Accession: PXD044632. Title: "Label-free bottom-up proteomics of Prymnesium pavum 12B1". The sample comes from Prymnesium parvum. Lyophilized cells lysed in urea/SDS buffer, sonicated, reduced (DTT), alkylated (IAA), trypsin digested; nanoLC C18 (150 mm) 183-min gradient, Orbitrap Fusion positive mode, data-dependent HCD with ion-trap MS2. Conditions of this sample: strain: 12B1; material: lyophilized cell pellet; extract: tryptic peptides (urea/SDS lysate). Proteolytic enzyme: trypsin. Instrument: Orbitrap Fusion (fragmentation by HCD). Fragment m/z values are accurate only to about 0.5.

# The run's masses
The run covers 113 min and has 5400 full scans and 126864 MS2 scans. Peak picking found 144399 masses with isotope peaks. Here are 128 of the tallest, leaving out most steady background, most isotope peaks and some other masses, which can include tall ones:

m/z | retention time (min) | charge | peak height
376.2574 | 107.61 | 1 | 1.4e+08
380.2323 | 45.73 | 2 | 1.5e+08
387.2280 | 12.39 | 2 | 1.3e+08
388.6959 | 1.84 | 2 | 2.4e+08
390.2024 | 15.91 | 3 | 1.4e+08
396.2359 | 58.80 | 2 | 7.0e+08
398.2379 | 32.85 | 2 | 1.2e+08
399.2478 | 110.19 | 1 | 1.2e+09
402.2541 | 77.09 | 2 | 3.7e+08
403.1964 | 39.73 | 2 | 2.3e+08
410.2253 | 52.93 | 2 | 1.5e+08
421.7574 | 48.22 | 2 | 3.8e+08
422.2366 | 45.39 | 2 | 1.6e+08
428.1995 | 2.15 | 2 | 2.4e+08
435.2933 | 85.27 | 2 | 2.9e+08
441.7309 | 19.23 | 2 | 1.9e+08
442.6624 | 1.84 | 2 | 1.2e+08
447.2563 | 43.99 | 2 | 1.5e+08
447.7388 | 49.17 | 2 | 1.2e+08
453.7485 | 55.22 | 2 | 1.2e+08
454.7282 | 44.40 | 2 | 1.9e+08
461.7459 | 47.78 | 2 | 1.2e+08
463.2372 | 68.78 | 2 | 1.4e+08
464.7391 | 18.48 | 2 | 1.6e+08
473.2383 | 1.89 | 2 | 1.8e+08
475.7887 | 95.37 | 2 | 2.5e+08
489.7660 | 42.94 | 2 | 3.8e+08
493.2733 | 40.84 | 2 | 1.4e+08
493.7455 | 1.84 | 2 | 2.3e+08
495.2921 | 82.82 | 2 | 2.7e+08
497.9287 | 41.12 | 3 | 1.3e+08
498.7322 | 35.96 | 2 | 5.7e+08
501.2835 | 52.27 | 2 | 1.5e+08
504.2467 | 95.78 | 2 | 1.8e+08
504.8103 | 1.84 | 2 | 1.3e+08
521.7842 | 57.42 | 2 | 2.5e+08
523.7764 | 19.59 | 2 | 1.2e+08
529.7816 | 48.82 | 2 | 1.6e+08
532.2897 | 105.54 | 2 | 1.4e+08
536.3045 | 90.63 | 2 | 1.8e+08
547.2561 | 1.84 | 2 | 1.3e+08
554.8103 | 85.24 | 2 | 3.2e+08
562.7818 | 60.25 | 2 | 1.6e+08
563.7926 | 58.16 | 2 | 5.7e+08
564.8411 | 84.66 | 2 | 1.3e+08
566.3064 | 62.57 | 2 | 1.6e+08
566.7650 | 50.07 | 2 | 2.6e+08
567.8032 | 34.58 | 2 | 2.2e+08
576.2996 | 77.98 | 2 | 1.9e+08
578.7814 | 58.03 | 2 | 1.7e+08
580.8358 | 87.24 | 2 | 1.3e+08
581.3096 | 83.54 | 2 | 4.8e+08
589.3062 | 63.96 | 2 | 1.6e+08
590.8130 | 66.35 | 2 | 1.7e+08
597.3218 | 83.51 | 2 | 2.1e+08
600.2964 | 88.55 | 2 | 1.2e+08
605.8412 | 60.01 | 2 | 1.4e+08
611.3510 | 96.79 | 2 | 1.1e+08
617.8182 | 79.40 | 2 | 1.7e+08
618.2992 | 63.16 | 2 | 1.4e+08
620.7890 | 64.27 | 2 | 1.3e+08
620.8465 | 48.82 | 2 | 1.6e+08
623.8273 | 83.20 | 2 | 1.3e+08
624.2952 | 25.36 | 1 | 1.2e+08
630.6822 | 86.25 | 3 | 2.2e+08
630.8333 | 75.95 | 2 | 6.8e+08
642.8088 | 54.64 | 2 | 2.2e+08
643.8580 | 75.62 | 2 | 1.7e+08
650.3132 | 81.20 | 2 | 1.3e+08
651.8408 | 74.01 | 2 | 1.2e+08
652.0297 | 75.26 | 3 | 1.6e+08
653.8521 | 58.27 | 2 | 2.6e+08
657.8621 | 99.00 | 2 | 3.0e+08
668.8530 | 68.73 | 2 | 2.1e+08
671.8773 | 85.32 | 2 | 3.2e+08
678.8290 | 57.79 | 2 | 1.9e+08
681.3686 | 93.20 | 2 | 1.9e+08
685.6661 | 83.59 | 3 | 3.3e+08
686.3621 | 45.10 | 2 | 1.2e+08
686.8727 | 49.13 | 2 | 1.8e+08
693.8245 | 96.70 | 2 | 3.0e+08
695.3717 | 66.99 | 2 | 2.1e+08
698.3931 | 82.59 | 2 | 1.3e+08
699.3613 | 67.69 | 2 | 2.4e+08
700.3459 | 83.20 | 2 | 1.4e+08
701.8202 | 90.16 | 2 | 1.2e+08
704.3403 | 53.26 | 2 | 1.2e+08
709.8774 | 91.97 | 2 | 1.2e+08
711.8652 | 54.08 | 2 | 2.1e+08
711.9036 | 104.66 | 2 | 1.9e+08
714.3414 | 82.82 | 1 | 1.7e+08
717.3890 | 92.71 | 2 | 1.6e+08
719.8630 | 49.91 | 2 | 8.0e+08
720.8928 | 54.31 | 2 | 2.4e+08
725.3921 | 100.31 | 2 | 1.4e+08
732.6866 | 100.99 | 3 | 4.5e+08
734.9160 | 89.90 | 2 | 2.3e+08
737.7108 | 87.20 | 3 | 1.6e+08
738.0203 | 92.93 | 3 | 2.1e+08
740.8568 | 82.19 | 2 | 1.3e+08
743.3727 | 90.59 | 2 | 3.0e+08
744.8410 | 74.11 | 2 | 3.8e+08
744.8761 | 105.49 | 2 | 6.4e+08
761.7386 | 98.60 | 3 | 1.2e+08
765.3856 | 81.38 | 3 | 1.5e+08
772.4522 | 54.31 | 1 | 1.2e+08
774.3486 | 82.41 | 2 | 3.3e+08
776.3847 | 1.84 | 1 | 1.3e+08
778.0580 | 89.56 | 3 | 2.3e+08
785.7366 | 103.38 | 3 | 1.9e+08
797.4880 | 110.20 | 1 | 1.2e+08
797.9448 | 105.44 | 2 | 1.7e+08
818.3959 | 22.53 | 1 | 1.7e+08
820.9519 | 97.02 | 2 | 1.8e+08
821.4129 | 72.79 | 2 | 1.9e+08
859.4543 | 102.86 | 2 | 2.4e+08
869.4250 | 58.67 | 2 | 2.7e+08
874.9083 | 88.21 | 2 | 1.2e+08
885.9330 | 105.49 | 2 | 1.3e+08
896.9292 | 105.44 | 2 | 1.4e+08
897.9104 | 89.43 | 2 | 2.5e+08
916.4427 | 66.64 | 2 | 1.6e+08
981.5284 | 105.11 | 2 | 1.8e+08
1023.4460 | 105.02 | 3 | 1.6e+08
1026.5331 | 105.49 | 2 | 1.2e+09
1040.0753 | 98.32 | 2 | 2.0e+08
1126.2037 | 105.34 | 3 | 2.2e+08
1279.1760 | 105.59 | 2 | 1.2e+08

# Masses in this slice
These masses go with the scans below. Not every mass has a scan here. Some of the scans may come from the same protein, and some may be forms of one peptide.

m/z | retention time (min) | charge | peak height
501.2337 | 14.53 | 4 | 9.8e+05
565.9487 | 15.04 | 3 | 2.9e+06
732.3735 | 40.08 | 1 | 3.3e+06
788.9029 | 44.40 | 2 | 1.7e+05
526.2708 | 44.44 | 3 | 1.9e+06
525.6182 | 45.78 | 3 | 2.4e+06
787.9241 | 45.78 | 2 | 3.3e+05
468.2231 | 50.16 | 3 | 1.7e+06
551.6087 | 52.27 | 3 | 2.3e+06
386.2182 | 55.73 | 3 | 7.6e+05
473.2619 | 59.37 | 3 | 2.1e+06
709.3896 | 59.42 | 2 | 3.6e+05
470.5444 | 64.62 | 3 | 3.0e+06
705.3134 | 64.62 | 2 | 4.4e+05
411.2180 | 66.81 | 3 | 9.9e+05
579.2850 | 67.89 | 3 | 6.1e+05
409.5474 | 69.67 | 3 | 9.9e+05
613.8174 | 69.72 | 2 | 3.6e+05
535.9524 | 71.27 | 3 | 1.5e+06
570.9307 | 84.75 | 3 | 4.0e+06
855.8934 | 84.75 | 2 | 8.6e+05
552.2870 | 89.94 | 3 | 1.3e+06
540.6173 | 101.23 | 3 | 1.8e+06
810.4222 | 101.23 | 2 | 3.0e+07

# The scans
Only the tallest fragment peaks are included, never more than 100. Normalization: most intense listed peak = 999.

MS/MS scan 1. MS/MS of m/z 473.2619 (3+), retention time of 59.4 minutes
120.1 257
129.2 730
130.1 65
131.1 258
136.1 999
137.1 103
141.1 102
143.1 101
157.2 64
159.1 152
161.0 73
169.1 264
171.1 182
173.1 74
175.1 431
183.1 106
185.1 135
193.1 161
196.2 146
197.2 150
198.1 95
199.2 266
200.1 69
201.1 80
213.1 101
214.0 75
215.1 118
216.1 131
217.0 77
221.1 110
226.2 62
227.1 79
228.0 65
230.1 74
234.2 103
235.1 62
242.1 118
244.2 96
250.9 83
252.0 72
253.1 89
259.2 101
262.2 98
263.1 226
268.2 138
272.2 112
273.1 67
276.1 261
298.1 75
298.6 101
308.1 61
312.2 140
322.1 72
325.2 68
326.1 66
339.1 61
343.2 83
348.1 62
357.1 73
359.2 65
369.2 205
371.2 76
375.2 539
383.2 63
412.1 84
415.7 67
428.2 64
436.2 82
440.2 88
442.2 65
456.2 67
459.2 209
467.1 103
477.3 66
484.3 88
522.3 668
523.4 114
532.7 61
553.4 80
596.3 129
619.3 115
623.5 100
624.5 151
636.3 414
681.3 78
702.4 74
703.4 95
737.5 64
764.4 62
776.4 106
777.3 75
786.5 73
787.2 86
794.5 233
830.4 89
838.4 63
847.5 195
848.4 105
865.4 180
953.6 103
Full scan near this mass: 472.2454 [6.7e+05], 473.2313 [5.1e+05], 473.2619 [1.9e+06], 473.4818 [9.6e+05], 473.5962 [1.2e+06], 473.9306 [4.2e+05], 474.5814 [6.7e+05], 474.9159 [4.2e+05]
Ranked matches: {"IKDPVAGTNFVTR": 0.99}
Protein: VDE lipocalin domain-containing protein (AB1Y20_002435, A0AB34J932)
Fragment assignments: 175.1: y1, 276.1: y2, 375.2: y3, 522.3: y4, 636.3: y5, 737.5: y6, 369.2: y6²⁺, 794.5: y7, 865.4: y8, 242.1: b2, 553.4: b5, 681.3: b7, 764.4: b8-H2O, 120.1: Imm-F, 523.4: y4 13C

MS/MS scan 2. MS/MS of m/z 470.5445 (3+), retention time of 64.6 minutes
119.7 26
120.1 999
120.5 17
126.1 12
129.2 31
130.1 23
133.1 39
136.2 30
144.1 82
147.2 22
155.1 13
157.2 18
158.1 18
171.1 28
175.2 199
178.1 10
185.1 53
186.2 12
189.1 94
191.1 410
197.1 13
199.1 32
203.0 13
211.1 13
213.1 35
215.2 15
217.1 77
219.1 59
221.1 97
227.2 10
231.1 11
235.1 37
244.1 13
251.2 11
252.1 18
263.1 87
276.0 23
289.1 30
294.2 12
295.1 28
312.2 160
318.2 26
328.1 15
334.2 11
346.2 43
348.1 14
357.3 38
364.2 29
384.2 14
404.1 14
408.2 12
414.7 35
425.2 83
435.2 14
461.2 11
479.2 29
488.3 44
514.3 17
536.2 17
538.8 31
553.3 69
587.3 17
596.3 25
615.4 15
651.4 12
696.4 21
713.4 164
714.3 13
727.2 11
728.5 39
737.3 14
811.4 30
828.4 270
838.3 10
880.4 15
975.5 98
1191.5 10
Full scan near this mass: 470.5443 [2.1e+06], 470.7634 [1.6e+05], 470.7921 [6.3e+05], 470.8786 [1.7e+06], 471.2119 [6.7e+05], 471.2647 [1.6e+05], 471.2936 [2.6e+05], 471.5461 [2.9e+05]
Ranked matches: {"AFDTFDC[Carbamidomethyl]QLHR": 0.99}
Protein: VDE lipocalin domain-containing protein (AB1Y20_002435, A0AB34J932)
Fragment assignments: 175.2: y1, 312.2: y2, 425.2: y3, 213.1: y3²⁺, 553.3: y4, 713.4: y5, 357.3: y5²⁺, 828.4: y6, 414.7: y6²⁺, 975.5: y7, 488.3: y7²⁺, 538.8: y8²⁺, 1191.5: y9, 596.3: y9²⁺, 219.1: b2, 295.1: y2-NH3, 696.4: y5-NH3, 811.4: y6-NH3, 191.1: a2, 120.1: Imm-F, 714.3: y5 13C

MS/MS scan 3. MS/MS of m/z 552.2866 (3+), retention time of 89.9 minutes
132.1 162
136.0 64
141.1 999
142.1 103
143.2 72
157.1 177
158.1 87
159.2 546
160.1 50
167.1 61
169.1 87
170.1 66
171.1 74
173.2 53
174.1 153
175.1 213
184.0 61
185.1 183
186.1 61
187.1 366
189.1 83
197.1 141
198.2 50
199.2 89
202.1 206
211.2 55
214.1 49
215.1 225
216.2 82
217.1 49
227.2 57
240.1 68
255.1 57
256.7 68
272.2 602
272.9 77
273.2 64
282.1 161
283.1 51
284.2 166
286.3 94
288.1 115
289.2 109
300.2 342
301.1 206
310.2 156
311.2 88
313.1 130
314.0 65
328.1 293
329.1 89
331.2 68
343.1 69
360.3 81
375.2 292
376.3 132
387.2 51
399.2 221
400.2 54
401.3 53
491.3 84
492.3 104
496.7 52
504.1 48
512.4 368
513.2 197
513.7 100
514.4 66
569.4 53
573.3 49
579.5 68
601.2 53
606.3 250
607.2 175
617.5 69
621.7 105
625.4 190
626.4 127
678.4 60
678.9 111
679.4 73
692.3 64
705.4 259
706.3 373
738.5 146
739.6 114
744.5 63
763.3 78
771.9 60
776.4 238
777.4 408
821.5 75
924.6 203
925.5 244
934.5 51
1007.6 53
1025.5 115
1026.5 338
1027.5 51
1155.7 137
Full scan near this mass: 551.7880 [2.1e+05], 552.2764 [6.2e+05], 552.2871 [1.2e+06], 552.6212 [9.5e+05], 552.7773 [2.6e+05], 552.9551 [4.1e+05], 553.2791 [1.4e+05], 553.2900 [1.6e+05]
Ranked matches: {"LWNSETGELLHSLR": 0.98}
Protein: Dynein assembly factor with WD repeat domains 1 (AB1Y20_016701, A0AB34IC54)
Fragment assignments: 175.1: y1, 288.1: y2, 375.2: y3, 512.4: y4, 256.7: y4²⁺, 625.4: y5, 738.5: y6, 924.6: y8, 1025.5: y9, 621.7: y11²⁺, 678.4: y12²⁺, 300.2: b2, 157.1: y1-H2O, 1007.6: y9-H2O, 282.1: b2-H2O, 272.2: a2, 159.2: Imm-W

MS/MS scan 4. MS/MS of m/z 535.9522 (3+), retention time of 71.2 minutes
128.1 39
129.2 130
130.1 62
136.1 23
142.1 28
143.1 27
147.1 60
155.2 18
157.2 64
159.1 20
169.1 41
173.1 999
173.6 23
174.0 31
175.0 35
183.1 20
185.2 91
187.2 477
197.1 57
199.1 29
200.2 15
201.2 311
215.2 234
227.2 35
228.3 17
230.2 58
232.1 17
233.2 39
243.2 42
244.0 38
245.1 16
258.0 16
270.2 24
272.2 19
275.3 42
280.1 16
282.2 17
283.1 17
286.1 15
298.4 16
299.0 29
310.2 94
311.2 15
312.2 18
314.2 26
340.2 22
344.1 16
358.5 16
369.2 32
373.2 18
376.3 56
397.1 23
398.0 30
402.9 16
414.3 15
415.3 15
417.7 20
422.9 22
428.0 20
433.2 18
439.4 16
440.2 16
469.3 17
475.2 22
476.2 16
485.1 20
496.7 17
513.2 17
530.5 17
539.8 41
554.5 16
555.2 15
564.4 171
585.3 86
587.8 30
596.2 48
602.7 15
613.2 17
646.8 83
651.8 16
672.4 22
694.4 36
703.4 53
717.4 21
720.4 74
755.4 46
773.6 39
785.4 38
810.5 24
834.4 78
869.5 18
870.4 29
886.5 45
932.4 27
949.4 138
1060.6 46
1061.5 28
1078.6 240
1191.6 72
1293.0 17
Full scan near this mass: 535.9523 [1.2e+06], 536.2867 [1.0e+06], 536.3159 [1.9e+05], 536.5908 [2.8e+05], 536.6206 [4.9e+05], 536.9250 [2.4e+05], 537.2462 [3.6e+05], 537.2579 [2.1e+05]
Ranked matches: {"SLLTIEDNGVGMTKK": 0.99}
Protein: Histidine kinase/HSP90-like ATPase domain-containing protein (AB1Y20_002618, A0AB34JB56)
Fragment assignments: 147.1: y1, 275.3: y2, 376.3: y3, 564.4: y5, 720.4: y7, 834.4: y8, 949.4: y9, 475.2: y9²⁺, 1078.6: y10, 539.8: y10²⁺, 1191.6: y11, 596.2: y11²⁺, 646.8: y12²⁺, 201.2: b2, 314.2: b3, 886.5: b8, 129.2: y1-H2O, 932.4: y9-NH3, 1060.6: y10-H2O, 183.1: b2-H2O, 173.1: a2

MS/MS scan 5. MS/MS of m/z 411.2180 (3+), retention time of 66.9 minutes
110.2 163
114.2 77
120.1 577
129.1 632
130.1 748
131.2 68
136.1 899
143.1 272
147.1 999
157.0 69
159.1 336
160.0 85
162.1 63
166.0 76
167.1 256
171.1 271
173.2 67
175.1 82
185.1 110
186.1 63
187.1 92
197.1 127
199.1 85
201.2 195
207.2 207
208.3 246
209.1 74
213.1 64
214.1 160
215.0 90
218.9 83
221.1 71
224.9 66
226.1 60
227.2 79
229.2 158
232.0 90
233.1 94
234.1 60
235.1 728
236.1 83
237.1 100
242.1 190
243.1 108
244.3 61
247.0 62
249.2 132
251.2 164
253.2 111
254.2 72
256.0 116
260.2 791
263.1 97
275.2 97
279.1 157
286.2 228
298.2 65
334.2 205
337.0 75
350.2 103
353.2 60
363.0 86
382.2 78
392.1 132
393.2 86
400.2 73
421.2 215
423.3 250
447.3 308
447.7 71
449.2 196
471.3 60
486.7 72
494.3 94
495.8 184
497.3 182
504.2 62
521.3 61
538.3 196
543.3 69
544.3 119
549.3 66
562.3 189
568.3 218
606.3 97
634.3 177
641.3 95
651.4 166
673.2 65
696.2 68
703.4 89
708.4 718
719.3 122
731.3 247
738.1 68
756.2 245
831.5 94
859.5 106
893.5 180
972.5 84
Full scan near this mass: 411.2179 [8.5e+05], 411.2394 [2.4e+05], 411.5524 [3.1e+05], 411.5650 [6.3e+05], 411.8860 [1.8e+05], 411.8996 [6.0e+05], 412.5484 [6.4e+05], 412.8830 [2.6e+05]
Ranked matches: {"LGAPHDFAYLK": 0.99}
Protein: Myosin motor domain-containing protein (AB1Y20_015654, A0AB34JYI2)
Fragment assignments: 147.1: y1, 260.2: y2, 423.3: y3, 494.3: y4, 641.3: y5, 893.5: y7, 447.3: y7²⁺, 495.8: y8²⁺, 171.1: b2, 242.1: b3, 972.5: b9, 543.3: b10²⁺, 129.1: y1-H2O, 143.1: a2, 110.2: Imm-H, 120.1: Imm-F, 136.1: Imm-Y

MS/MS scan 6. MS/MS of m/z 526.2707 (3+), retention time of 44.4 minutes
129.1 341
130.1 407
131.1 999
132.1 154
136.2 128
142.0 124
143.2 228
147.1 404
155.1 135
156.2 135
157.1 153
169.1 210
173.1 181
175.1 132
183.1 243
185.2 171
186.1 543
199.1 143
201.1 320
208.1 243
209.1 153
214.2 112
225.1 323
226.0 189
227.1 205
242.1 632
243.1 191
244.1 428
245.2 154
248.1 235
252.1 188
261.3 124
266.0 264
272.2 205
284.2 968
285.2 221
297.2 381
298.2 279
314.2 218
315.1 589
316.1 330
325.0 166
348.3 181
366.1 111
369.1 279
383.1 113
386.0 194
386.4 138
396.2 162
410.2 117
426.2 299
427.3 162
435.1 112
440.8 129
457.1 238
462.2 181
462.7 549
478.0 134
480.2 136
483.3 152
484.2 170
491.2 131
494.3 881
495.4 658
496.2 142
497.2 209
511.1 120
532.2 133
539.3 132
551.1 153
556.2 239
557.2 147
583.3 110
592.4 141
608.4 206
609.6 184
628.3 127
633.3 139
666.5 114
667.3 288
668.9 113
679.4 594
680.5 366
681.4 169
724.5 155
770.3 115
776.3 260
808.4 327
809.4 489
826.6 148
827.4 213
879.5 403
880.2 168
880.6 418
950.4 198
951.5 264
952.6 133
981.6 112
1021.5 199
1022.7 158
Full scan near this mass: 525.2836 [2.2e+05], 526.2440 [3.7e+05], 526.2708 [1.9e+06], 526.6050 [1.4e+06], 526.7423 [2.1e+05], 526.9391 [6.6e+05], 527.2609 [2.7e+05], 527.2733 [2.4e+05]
Ranked matches: {"LQANEAAAEANPIHK": 0.99}
Protein: GrpE protein homolog (AB1Y20_021908, A0AB34JGC2)
Fragment assignments: 147.1: y1, 284.2: y2, 494.3: y4, 608.4: y5, 679.4: y6, 808.4: y7, 879.5: y8, 1021.5: y10, 242.1: b2, 556.2: b5, 129.1: y1-H2O, 225.1: b2-NH3, 539.3: b5-NH3, 951.5: b10-H2O, 214.2: a2, 952.6: b10-H2O 13C

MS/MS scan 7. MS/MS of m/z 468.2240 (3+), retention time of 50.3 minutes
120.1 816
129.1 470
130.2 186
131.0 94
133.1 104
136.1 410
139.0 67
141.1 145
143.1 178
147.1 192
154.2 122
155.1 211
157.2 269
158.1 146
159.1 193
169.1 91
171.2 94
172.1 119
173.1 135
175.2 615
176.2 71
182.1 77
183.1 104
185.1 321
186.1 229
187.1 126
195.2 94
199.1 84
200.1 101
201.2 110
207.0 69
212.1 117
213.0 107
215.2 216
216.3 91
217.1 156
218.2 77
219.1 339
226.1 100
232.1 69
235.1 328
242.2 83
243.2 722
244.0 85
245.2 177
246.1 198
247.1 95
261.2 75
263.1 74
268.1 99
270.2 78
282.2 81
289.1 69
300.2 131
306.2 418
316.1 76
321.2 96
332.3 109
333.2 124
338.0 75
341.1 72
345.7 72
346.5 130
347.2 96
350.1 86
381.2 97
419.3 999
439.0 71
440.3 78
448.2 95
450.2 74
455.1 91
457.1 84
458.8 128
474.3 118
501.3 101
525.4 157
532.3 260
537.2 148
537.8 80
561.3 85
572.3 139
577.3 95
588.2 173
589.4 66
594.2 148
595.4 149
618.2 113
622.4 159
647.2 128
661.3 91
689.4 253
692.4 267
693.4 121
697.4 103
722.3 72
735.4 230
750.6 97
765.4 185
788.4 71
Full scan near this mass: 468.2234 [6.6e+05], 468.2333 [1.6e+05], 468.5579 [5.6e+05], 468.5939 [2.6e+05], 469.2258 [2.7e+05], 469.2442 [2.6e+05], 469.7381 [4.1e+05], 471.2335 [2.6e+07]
Ranked matches: {"GKNPEDDDILMR": 0.99}
Protein: Eukaryotic translation initiation factor 3 subunit D (AB1Y20_009702, A0AB34K1L3)
Fragment assignments: 175.2: y1, 306.2: y2, 419.3: y3, 532.3: y4, 300.2: b3, 199.1: b4²⁺, 321.2: b6²⁺, 157.2: y1-H2O, 289.1: y2-NH3, 169.1: b2-NH3, 282.2: b3-H2O

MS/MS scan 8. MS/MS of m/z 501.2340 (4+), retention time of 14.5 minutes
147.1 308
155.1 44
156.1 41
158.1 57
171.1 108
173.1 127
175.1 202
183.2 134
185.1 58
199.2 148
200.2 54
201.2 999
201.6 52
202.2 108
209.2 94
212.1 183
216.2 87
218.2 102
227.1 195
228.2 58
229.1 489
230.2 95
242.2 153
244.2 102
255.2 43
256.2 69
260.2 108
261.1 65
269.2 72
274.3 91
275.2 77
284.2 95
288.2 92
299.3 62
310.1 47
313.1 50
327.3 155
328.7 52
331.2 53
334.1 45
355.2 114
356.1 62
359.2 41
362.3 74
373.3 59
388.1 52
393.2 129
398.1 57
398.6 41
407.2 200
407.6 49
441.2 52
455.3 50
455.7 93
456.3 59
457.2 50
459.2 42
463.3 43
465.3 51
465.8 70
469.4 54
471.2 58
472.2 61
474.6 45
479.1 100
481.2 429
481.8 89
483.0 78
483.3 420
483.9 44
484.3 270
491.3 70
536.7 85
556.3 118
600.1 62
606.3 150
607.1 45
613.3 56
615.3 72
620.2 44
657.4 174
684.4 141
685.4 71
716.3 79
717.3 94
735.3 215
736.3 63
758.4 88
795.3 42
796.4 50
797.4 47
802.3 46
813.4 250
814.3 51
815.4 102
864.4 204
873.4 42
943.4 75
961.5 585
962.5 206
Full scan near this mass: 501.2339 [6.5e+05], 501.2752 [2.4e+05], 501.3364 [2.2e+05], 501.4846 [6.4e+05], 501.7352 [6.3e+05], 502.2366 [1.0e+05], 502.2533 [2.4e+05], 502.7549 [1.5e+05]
Ranked matches: {"VEPTKNDGAEPEEDESKK": 0.99}
Protein: DUF1279 domain-containing protein (AB1Y20_009836, A0AB34K5K1)
Fragment assignments: 147.1: y1, 362.3: y3, 491.3: y4, 606.3: y5, 735.3: y6, 864.4: y7, 961.5: y8, 481.2: y8²⁺, 407.2: y11³⁺, 483.3: y13³⁺, 229.1: b2, 717.3: y6-H2O, 201.2: a2, 813.4: a8, 736.3: y6 13C, 962.5: y8 13C

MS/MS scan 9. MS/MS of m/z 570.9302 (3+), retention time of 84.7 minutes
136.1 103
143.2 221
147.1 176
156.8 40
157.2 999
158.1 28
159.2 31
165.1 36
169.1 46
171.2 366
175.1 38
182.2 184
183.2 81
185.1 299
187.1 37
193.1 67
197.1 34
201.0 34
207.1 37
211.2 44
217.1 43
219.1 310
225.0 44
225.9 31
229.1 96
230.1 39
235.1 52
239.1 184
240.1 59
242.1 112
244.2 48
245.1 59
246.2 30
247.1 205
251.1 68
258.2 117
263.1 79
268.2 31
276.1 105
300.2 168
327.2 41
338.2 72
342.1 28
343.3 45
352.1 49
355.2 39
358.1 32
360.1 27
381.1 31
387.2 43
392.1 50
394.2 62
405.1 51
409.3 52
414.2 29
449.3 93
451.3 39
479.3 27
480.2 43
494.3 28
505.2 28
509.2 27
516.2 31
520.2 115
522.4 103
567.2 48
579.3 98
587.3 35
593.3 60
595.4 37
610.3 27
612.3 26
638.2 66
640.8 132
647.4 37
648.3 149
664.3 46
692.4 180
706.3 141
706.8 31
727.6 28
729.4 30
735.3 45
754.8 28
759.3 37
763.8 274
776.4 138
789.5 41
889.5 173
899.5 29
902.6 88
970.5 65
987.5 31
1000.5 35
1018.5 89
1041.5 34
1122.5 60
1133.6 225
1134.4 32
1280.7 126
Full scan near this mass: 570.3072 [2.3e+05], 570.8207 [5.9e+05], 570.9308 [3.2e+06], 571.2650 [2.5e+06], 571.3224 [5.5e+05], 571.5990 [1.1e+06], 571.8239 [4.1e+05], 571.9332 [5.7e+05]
Ranked matches: {"ALDMFDEIQKDEEK": 0.99}
Protein: Histidine kinase/HSP90-like ATPase domain-containing protein (AB1Y20_002618, A0AB34JB56)
Fragment assignments: 147.1: y1, 276.1: y2, 405.1: y3, 520.2: y4, 648.3: y5, 776.4: y6, 889.5: y7, 1018.5: y8, 1133.6: y9, 567.2: y9²⁺, 1280.7: y10, 640.8: y10²⁺, 706.3: y11²⁺, 763.8: y12²⁺, 185.1: b2, 300.2: b3, 258.2: y2-H2O, 387.2: y3-H2O, 1000.5: y8-H2O, 157.2: a2, 1134.4: y9 13C

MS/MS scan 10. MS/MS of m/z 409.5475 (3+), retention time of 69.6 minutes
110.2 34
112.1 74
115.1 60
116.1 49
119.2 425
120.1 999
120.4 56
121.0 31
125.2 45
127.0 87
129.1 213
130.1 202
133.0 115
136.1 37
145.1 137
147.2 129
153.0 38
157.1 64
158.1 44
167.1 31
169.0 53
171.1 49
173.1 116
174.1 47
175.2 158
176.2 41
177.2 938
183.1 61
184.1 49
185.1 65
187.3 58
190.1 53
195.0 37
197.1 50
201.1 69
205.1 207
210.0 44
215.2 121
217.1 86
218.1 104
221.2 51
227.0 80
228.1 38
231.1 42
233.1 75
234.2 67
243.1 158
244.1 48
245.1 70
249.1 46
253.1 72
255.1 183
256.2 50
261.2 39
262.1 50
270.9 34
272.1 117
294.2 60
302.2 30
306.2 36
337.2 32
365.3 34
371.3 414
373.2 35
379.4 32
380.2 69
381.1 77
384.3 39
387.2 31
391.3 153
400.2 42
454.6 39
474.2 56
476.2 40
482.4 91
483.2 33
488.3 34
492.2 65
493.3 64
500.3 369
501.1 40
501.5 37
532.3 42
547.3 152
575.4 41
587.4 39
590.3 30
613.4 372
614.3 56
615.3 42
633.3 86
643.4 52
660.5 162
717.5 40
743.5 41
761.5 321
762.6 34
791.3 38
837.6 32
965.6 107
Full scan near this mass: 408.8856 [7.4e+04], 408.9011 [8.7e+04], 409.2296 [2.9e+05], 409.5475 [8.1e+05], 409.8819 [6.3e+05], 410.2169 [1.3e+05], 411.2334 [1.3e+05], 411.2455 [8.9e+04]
Ranked matches: {"TC[Carbamidomethyl]GFTLRPFK": 0.99}
Protein: Uncharacterized protein (AB1Y20_010715, A0AB34ISY0)
Fragment assignments: 147.2: y1, 294.2: y2, 391.3: y3, 547.3: y4, 660.5: y5, 761.5: y6, 965.6: y8, 262.1: b2, 129.1: y1-H2O, 120.1: Imm-F, 762.6: y6 13C

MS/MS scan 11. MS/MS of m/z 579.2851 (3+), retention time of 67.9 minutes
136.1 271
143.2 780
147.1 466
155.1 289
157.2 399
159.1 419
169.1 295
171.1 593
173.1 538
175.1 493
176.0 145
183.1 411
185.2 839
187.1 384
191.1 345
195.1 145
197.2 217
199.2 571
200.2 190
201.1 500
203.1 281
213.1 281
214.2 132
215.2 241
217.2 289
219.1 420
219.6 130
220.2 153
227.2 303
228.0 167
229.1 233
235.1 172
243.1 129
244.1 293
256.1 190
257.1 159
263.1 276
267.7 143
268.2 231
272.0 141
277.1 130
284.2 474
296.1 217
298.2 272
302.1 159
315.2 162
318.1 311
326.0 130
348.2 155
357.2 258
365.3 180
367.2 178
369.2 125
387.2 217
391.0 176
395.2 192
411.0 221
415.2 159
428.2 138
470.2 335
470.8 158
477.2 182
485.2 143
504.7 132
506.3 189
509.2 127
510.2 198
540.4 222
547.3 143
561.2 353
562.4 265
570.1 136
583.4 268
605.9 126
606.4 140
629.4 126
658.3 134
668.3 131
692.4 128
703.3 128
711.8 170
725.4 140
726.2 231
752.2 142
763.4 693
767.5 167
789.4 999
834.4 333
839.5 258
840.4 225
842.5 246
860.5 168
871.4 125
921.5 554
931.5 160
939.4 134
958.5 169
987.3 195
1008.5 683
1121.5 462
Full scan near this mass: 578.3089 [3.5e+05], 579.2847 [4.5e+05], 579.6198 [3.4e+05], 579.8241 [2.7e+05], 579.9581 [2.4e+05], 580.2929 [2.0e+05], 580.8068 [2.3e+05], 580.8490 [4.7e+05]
Ranked matches: {"EAIDSVLSSASYQHTK": 0.99}
Protein: Dynein light chain Tctex-type 1 (AB1Y20_001816, A0AB34K985)
Fragment assignments: 147.1: y1, 763.4: y6, 834.4: y7, 921.5: y8, 1008.5: y9, 504.7: y9²⁺, 1121.5: y10, 561.2: y10²⁺, 711.8: y13²⁺, 201.1: b2, 367.2: y3-H2O, 658.3: y5-H2O, 183.1: b2-H2O, 173.1: a2, 136.1: Imm-Y

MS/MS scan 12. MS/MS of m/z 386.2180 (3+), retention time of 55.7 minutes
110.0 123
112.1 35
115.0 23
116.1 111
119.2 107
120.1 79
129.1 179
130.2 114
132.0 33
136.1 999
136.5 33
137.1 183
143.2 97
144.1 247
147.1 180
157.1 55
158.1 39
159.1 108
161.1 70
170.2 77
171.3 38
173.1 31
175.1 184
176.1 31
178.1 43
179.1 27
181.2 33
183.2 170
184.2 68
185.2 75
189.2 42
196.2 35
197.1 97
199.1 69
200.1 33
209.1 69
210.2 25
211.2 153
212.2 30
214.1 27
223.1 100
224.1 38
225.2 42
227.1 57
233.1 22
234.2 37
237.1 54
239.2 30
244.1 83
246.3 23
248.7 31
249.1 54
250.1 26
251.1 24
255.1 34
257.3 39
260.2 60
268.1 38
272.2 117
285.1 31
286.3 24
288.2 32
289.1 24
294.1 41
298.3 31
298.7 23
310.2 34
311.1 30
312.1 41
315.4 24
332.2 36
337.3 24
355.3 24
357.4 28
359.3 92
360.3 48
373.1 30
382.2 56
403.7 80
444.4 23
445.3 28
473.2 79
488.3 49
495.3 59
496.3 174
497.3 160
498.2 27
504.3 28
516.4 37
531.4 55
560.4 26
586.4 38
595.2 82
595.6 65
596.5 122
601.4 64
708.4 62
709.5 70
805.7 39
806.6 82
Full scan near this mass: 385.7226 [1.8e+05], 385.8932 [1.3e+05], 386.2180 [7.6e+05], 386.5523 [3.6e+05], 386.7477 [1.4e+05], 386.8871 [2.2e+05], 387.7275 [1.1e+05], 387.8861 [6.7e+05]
Ranked matches: {"YSTPLVHALR": 0.98}
Protein: Annexin (AB1Y20_019486, A0AB34JUP8)
Fragment assignments: 175.1: y1, 288.2: y2, 359.3: y3, 496.3: y4, 595.2: y5, 708.4: y6, 403.7: y7²⁺, 223.1: a2, 110.0: Imm-H, 136.1: Imm-Y

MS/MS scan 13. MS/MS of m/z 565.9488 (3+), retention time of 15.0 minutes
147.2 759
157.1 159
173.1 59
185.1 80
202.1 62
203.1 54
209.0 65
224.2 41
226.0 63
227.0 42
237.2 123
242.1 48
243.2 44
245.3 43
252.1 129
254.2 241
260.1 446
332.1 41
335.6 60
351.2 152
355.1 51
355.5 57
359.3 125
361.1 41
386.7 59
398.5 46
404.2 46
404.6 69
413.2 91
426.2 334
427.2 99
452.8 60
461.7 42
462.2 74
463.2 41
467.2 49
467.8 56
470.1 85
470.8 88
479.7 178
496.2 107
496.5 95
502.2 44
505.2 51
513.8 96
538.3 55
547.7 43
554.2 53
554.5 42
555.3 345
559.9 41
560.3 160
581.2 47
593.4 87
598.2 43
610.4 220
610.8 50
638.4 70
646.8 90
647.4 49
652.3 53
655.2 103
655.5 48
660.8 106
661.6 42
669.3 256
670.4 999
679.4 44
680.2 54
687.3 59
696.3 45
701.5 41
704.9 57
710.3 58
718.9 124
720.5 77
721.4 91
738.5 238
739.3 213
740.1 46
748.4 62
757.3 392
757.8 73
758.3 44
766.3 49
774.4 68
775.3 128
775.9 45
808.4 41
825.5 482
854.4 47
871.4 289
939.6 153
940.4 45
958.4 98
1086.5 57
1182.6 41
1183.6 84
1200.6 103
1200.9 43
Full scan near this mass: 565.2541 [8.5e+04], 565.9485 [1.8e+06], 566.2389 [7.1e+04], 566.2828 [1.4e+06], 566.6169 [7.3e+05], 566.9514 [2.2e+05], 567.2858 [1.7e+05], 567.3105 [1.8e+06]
Ranked matches: {"RPTAEDSNSQNHVLK": 0.99}
Protein: Arf-GAP domain-containing protein (AB1Y20_006261, A0AB34J5G3)
Fragment assignments: 147.2: y1, 260.1: y2, 359.3: y3, 610.4: y5, 738.5: y6, 825.5: y7, 413.2: y7²⁺, 939.6: y8, 513.8: y9²⁺, 254.2: b2, 355.1: b3, 426.2: b4, 555.3: b5, 670.4: b6, 757.3: b7, 871.4: b8, 958.4: b9, 1086.5: b10, 1200.6: b11, 669.3: b12²⁺, 718.9: b13²⁺, 775.3: b14²⁺, 593.4: y5-NH3, 720.5: y6-H2O, 721.4: y6-NH3, 237.2: b2-NH3, 538.3: b5-NH3, 854.4: b8-NH3, 1182.6: b11-H2O, 479.7: b9²⁺ or b13³⁺, 660.8: b12-NH3²⁺ or b12-H2O²⁺, 560.3: prec-H2O³⁺, 427.2: b4 13C

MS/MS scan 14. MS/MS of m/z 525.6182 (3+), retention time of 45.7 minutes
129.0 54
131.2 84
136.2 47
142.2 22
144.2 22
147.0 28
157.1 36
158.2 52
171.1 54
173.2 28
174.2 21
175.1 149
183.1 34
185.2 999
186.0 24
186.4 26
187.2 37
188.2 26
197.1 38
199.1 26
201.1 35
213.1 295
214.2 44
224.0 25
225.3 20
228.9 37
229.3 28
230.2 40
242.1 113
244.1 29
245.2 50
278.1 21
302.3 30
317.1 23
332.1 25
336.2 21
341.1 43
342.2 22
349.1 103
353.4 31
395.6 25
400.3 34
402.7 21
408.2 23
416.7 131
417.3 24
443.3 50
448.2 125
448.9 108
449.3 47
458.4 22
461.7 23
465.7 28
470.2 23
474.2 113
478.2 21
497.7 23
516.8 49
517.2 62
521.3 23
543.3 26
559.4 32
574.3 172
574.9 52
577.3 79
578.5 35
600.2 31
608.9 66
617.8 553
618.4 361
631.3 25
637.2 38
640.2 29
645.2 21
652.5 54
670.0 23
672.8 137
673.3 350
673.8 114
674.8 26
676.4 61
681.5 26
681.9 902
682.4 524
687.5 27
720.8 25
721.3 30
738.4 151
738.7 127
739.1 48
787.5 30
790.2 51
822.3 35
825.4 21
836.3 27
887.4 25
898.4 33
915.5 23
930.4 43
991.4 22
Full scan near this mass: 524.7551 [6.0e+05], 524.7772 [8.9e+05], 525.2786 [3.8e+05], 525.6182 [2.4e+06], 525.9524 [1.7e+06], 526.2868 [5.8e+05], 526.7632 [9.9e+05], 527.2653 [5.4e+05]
Ranked matches: {"VLQSTVDRVEVSSR": 0.99}
Protein: Histidine kinase/HSP90-like ATPase domain-containing protein (AB1Y20_002618, A0AB34JB56)
Fragment assignments: 175.1: y1, 349.1: y3, 448.2: y4, 577.3: y5, 676.4: y6, 416.7: y7²⁺, 474.2: y8²⁺, 574.3: y10²⁺, 617.8: y11²⁺, 681.9: y12²⁺, 738.4: y13²⁺, 213.1: b2, 244.1: y2-H2O, 672.8: y12-H2O²⁺, 185.2: a2, 578.5: y5 13C

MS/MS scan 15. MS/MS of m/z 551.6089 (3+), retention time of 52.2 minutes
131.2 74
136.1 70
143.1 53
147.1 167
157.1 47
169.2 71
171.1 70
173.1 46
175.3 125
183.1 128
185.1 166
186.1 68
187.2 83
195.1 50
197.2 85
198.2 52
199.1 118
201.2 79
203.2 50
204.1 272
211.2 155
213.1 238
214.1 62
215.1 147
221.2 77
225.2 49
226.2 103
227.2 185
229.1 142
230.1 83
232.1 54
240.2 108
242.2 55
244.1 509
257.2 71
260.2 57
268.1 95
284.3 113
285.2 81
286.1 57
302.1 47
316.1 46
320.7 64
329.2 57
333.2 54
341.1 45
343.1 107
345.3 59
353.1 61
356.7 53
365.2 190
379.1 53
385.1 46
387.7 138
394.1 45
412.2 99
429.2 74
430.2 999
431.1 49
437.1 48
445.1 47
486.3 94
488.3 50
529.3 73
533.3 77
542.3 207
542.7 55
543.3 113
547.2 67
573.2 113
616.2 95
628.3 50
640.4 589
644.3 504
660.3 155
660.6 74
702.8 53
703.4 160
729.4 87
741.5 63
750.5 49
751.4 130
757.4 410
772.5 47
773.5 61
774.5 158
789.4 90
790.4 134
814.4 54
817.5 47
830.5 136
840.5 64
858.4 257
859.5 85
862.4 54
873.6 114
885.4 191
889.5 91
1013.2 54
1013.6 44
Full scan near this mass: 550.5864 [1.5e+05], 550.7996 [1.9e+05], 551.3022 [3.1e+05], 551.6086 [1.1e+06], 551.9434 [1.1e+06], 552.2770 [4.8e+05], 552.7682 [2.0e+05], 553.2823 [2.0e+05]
Ranked matches: {"AC[Carbamidomethyl]FHGAIQQPLPEGK": 0.99}
Protein: Uncharacterized protein (AB1Y20_010715, A0AB34ISY0)
Fragment assignments: 147.1: y1, 333.2: y3, 430.2: y4, 543.3: y5, 640.4: y6, 232.1: b2, 573.2: b5, 644.3: b6, 757.4: b7, 885.4: b8, 1013.6: b9, 187.2: y2-NH3, 412.2: y4-H2O, 751.4: y7-NH3, 204.1: y2 or a2, 431.1: y4 13C

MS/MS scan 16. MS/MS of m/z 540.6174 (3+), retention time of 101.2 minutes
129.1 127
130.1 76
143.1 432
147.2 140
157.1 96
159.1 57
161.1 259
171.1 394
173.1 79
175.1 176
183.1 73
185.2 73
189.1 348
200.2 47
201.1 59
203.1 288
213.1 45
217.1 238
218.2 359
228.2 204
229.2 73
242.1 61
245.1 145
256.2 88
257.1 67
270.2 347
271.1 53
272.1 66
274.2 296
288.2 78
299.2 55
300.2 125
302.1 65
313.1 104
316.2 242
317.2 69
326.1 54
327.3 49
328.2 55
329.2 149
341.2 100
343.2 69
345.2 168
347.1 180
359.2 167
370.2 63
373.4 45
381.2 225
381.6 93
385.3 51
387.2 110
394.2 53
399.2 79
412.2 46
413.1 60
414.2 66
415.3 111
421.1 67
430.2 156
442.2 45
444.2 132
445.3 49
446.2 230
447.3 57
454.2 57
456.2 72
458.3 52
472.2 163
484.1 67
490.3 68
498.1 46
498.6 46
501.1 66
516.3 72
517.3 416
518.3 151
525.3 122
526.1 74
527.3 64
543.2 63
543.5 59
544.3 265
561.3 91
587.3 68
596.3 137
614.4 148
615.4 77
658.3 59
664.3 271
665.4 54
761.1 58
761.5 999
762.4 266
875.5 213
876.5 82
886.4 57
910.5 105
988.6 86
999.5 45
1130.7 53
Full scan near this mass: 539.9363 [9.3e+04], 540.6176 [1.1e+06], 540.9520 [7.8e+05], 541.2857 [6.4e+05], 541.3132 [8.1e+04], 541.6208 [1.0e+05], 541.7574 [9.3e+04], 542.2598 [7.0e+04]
Ranked matches: {"STVAMAALNPFAVEAK": 0.99}
Protein: Large ribosomal subunit protein uL4 C-terminal domain-containing protein (AB1Y20_014226, A0AB34IED7)
Fragment assignments: 147.2: y1, 218.2: y2, 347.1: y3, 446.2: y4, 517.3: y5, 664.3: y6, 761.5: y7, 381.2: y7²⁺, 875.5: y8, 988.6: y9, 1130.7: y11, 189.1: b2, 288.2: b3, 359.2: b4, 490.3: b5, 561.3: b6, 430.2: b9²⁺, 129.1: y1-H2O, 200.2: y2-H2O, 329.2: y3-H2O, 171.1: b2-H2O, 270.2: b3-H2O, 341.2: b4-H2O, 472.2: b5-H2O, 614.4: b7-H2O, 161.1: a2, 447.3: y4 13C, 518.3: y5 13C, 615.4: b7-H2O 13C, 665.4: y6 13C, 762.4: y7 13C, 876.5: y8 13C

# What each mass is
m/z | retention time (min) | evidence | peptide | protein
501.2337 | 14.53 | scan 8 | VEPTKNDGAEPEEDESKK | DUF1279 domain-containing protein (A0AB34K5K1)
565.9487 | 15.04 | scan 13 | RPTAEDSNSQNHVLK | Arf-GAP domain-containing protein (A0AB34J5G3)
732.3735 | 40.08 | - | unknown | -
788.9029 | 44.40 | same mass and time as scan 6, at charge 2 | LQANEAAAEANPIHK | GrpE protein homolog (A0AB34JGC2)
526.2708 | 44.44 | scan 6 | LQANEAAAEANPIHK | GrpE protein homolog (A0AB34JGC2)
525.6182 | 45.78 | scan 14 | VLQSTVDRVEVSSR | Histidine kinase/HSP90-like ATPase domain-containing protein (A0AB34JB56)
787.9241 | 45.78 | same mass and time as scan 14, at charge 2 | VLQSTVDRVEVSSR | Histidine kinase/HSP90-like ATPase domain-containing protein (A0AB34JB56)
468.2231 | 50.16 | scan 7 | GKNPEDDDILMR | Eukaryotic translation initiation factor 3 subunit D (A0AB34K1L3)
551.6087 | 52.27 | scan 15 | AC[Carbamidomethyl]FHGAIQQPLPEGK | Uncharacterized protein (A0AB34ISY0)
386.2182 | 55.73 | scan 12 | YSTPLVHALR | Annexin (A0AB34JUP8)
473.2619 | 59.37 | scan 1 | IKDPVAGTNFVTR | VDE lipocalin domain-containing protein (A0AB34J932)
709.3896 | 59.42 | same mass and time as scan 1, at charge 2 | IKDPVAGTNFVTR | VDE lipocalin domain-containing protein (A0AB34J932)
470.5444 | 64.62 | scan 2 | AFDTFDC[Carbamidomethyl]QLHR | VDE lipocalin domain-containing protein (A0AB34J932)
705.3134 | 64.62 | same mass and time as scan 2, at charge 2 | AFDTFDC[Carbamidomethyl]QLHR | VDE lipocalin domain-containing protein (A0AB34J932)
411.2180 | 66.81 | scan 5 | LGAPHDFAYLK | Myosin motor domain-containing protein (A0AB34JYI2)
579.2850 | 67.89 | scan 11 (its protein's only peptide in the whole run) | EAIDSVLSSASYQHTK | Dynein light chain Tctex-type 1 (A0AB34K985) (rests on one peptide)
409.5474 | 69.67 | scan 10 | TC[Carbamidomethyl]GFTLRPFK | Uncharacterized protein (A0AB34ISY0)
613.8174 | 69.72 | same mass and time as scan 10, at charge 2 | TC[Carbamidomethyl]GFTLRPFK | Uncharacterized protein (A0AB34ISY0)
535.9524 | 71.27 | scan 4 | SLLTIEDNGVGMTKK | Histidine kinase/HSP90-like ATPase domain-containing protein (A0AB34JB56)
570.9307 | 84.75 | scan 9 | ALDMFDEIQKDEEK | Histidine kinase/HSP90-like ATPase domain-containing protein (A0AB34JB56)
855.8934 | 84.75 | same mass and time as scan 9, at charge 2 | ALDMFDEIQKDEEK | Histidine kinase/HSP90-like ATPase domain-containing protein (A0AB34JB56)
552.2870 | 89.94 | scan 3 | LWNSETGELLHSLR | Dynein assembly factor with WD repeat domains 1 (A0AB34IC54)
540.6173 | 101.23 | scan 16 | STVAMAALNPFAVEAK | Large ribosomal subunit protein uL4 C-terminal domain-containing protein (A0AB34IED7)
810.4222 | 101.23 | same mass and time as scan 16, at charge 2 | STVAMAALNPFAVEAK | Large ribosomal subunit protein uL4 C-terminal domain-containing protein (A0AB34IED7)

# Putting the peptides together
- Scans 1 and 2: 2 peptides of VDE lipocalin domain-containing protein (AB1Y20_002435, A0AB34J932). These scans cover residues 155-165 and 182-194 of its 367 residues.
- Scans 4, 9 and 14: 3 peptides of Histidine kinase/HSP90-like ATPase domain-containing protein (AB1Y20_002618, A0AB34JB56). These scans cover residues 172-186, 478-491 and 638-651 of its 814 residues.
- Scans 10 and 15: 2 peptides of Uncharacterized protein (AB1Y20_010715, A0AB34ISY0). These scans cover residues 84-93 and 274-288 of its 304 residues.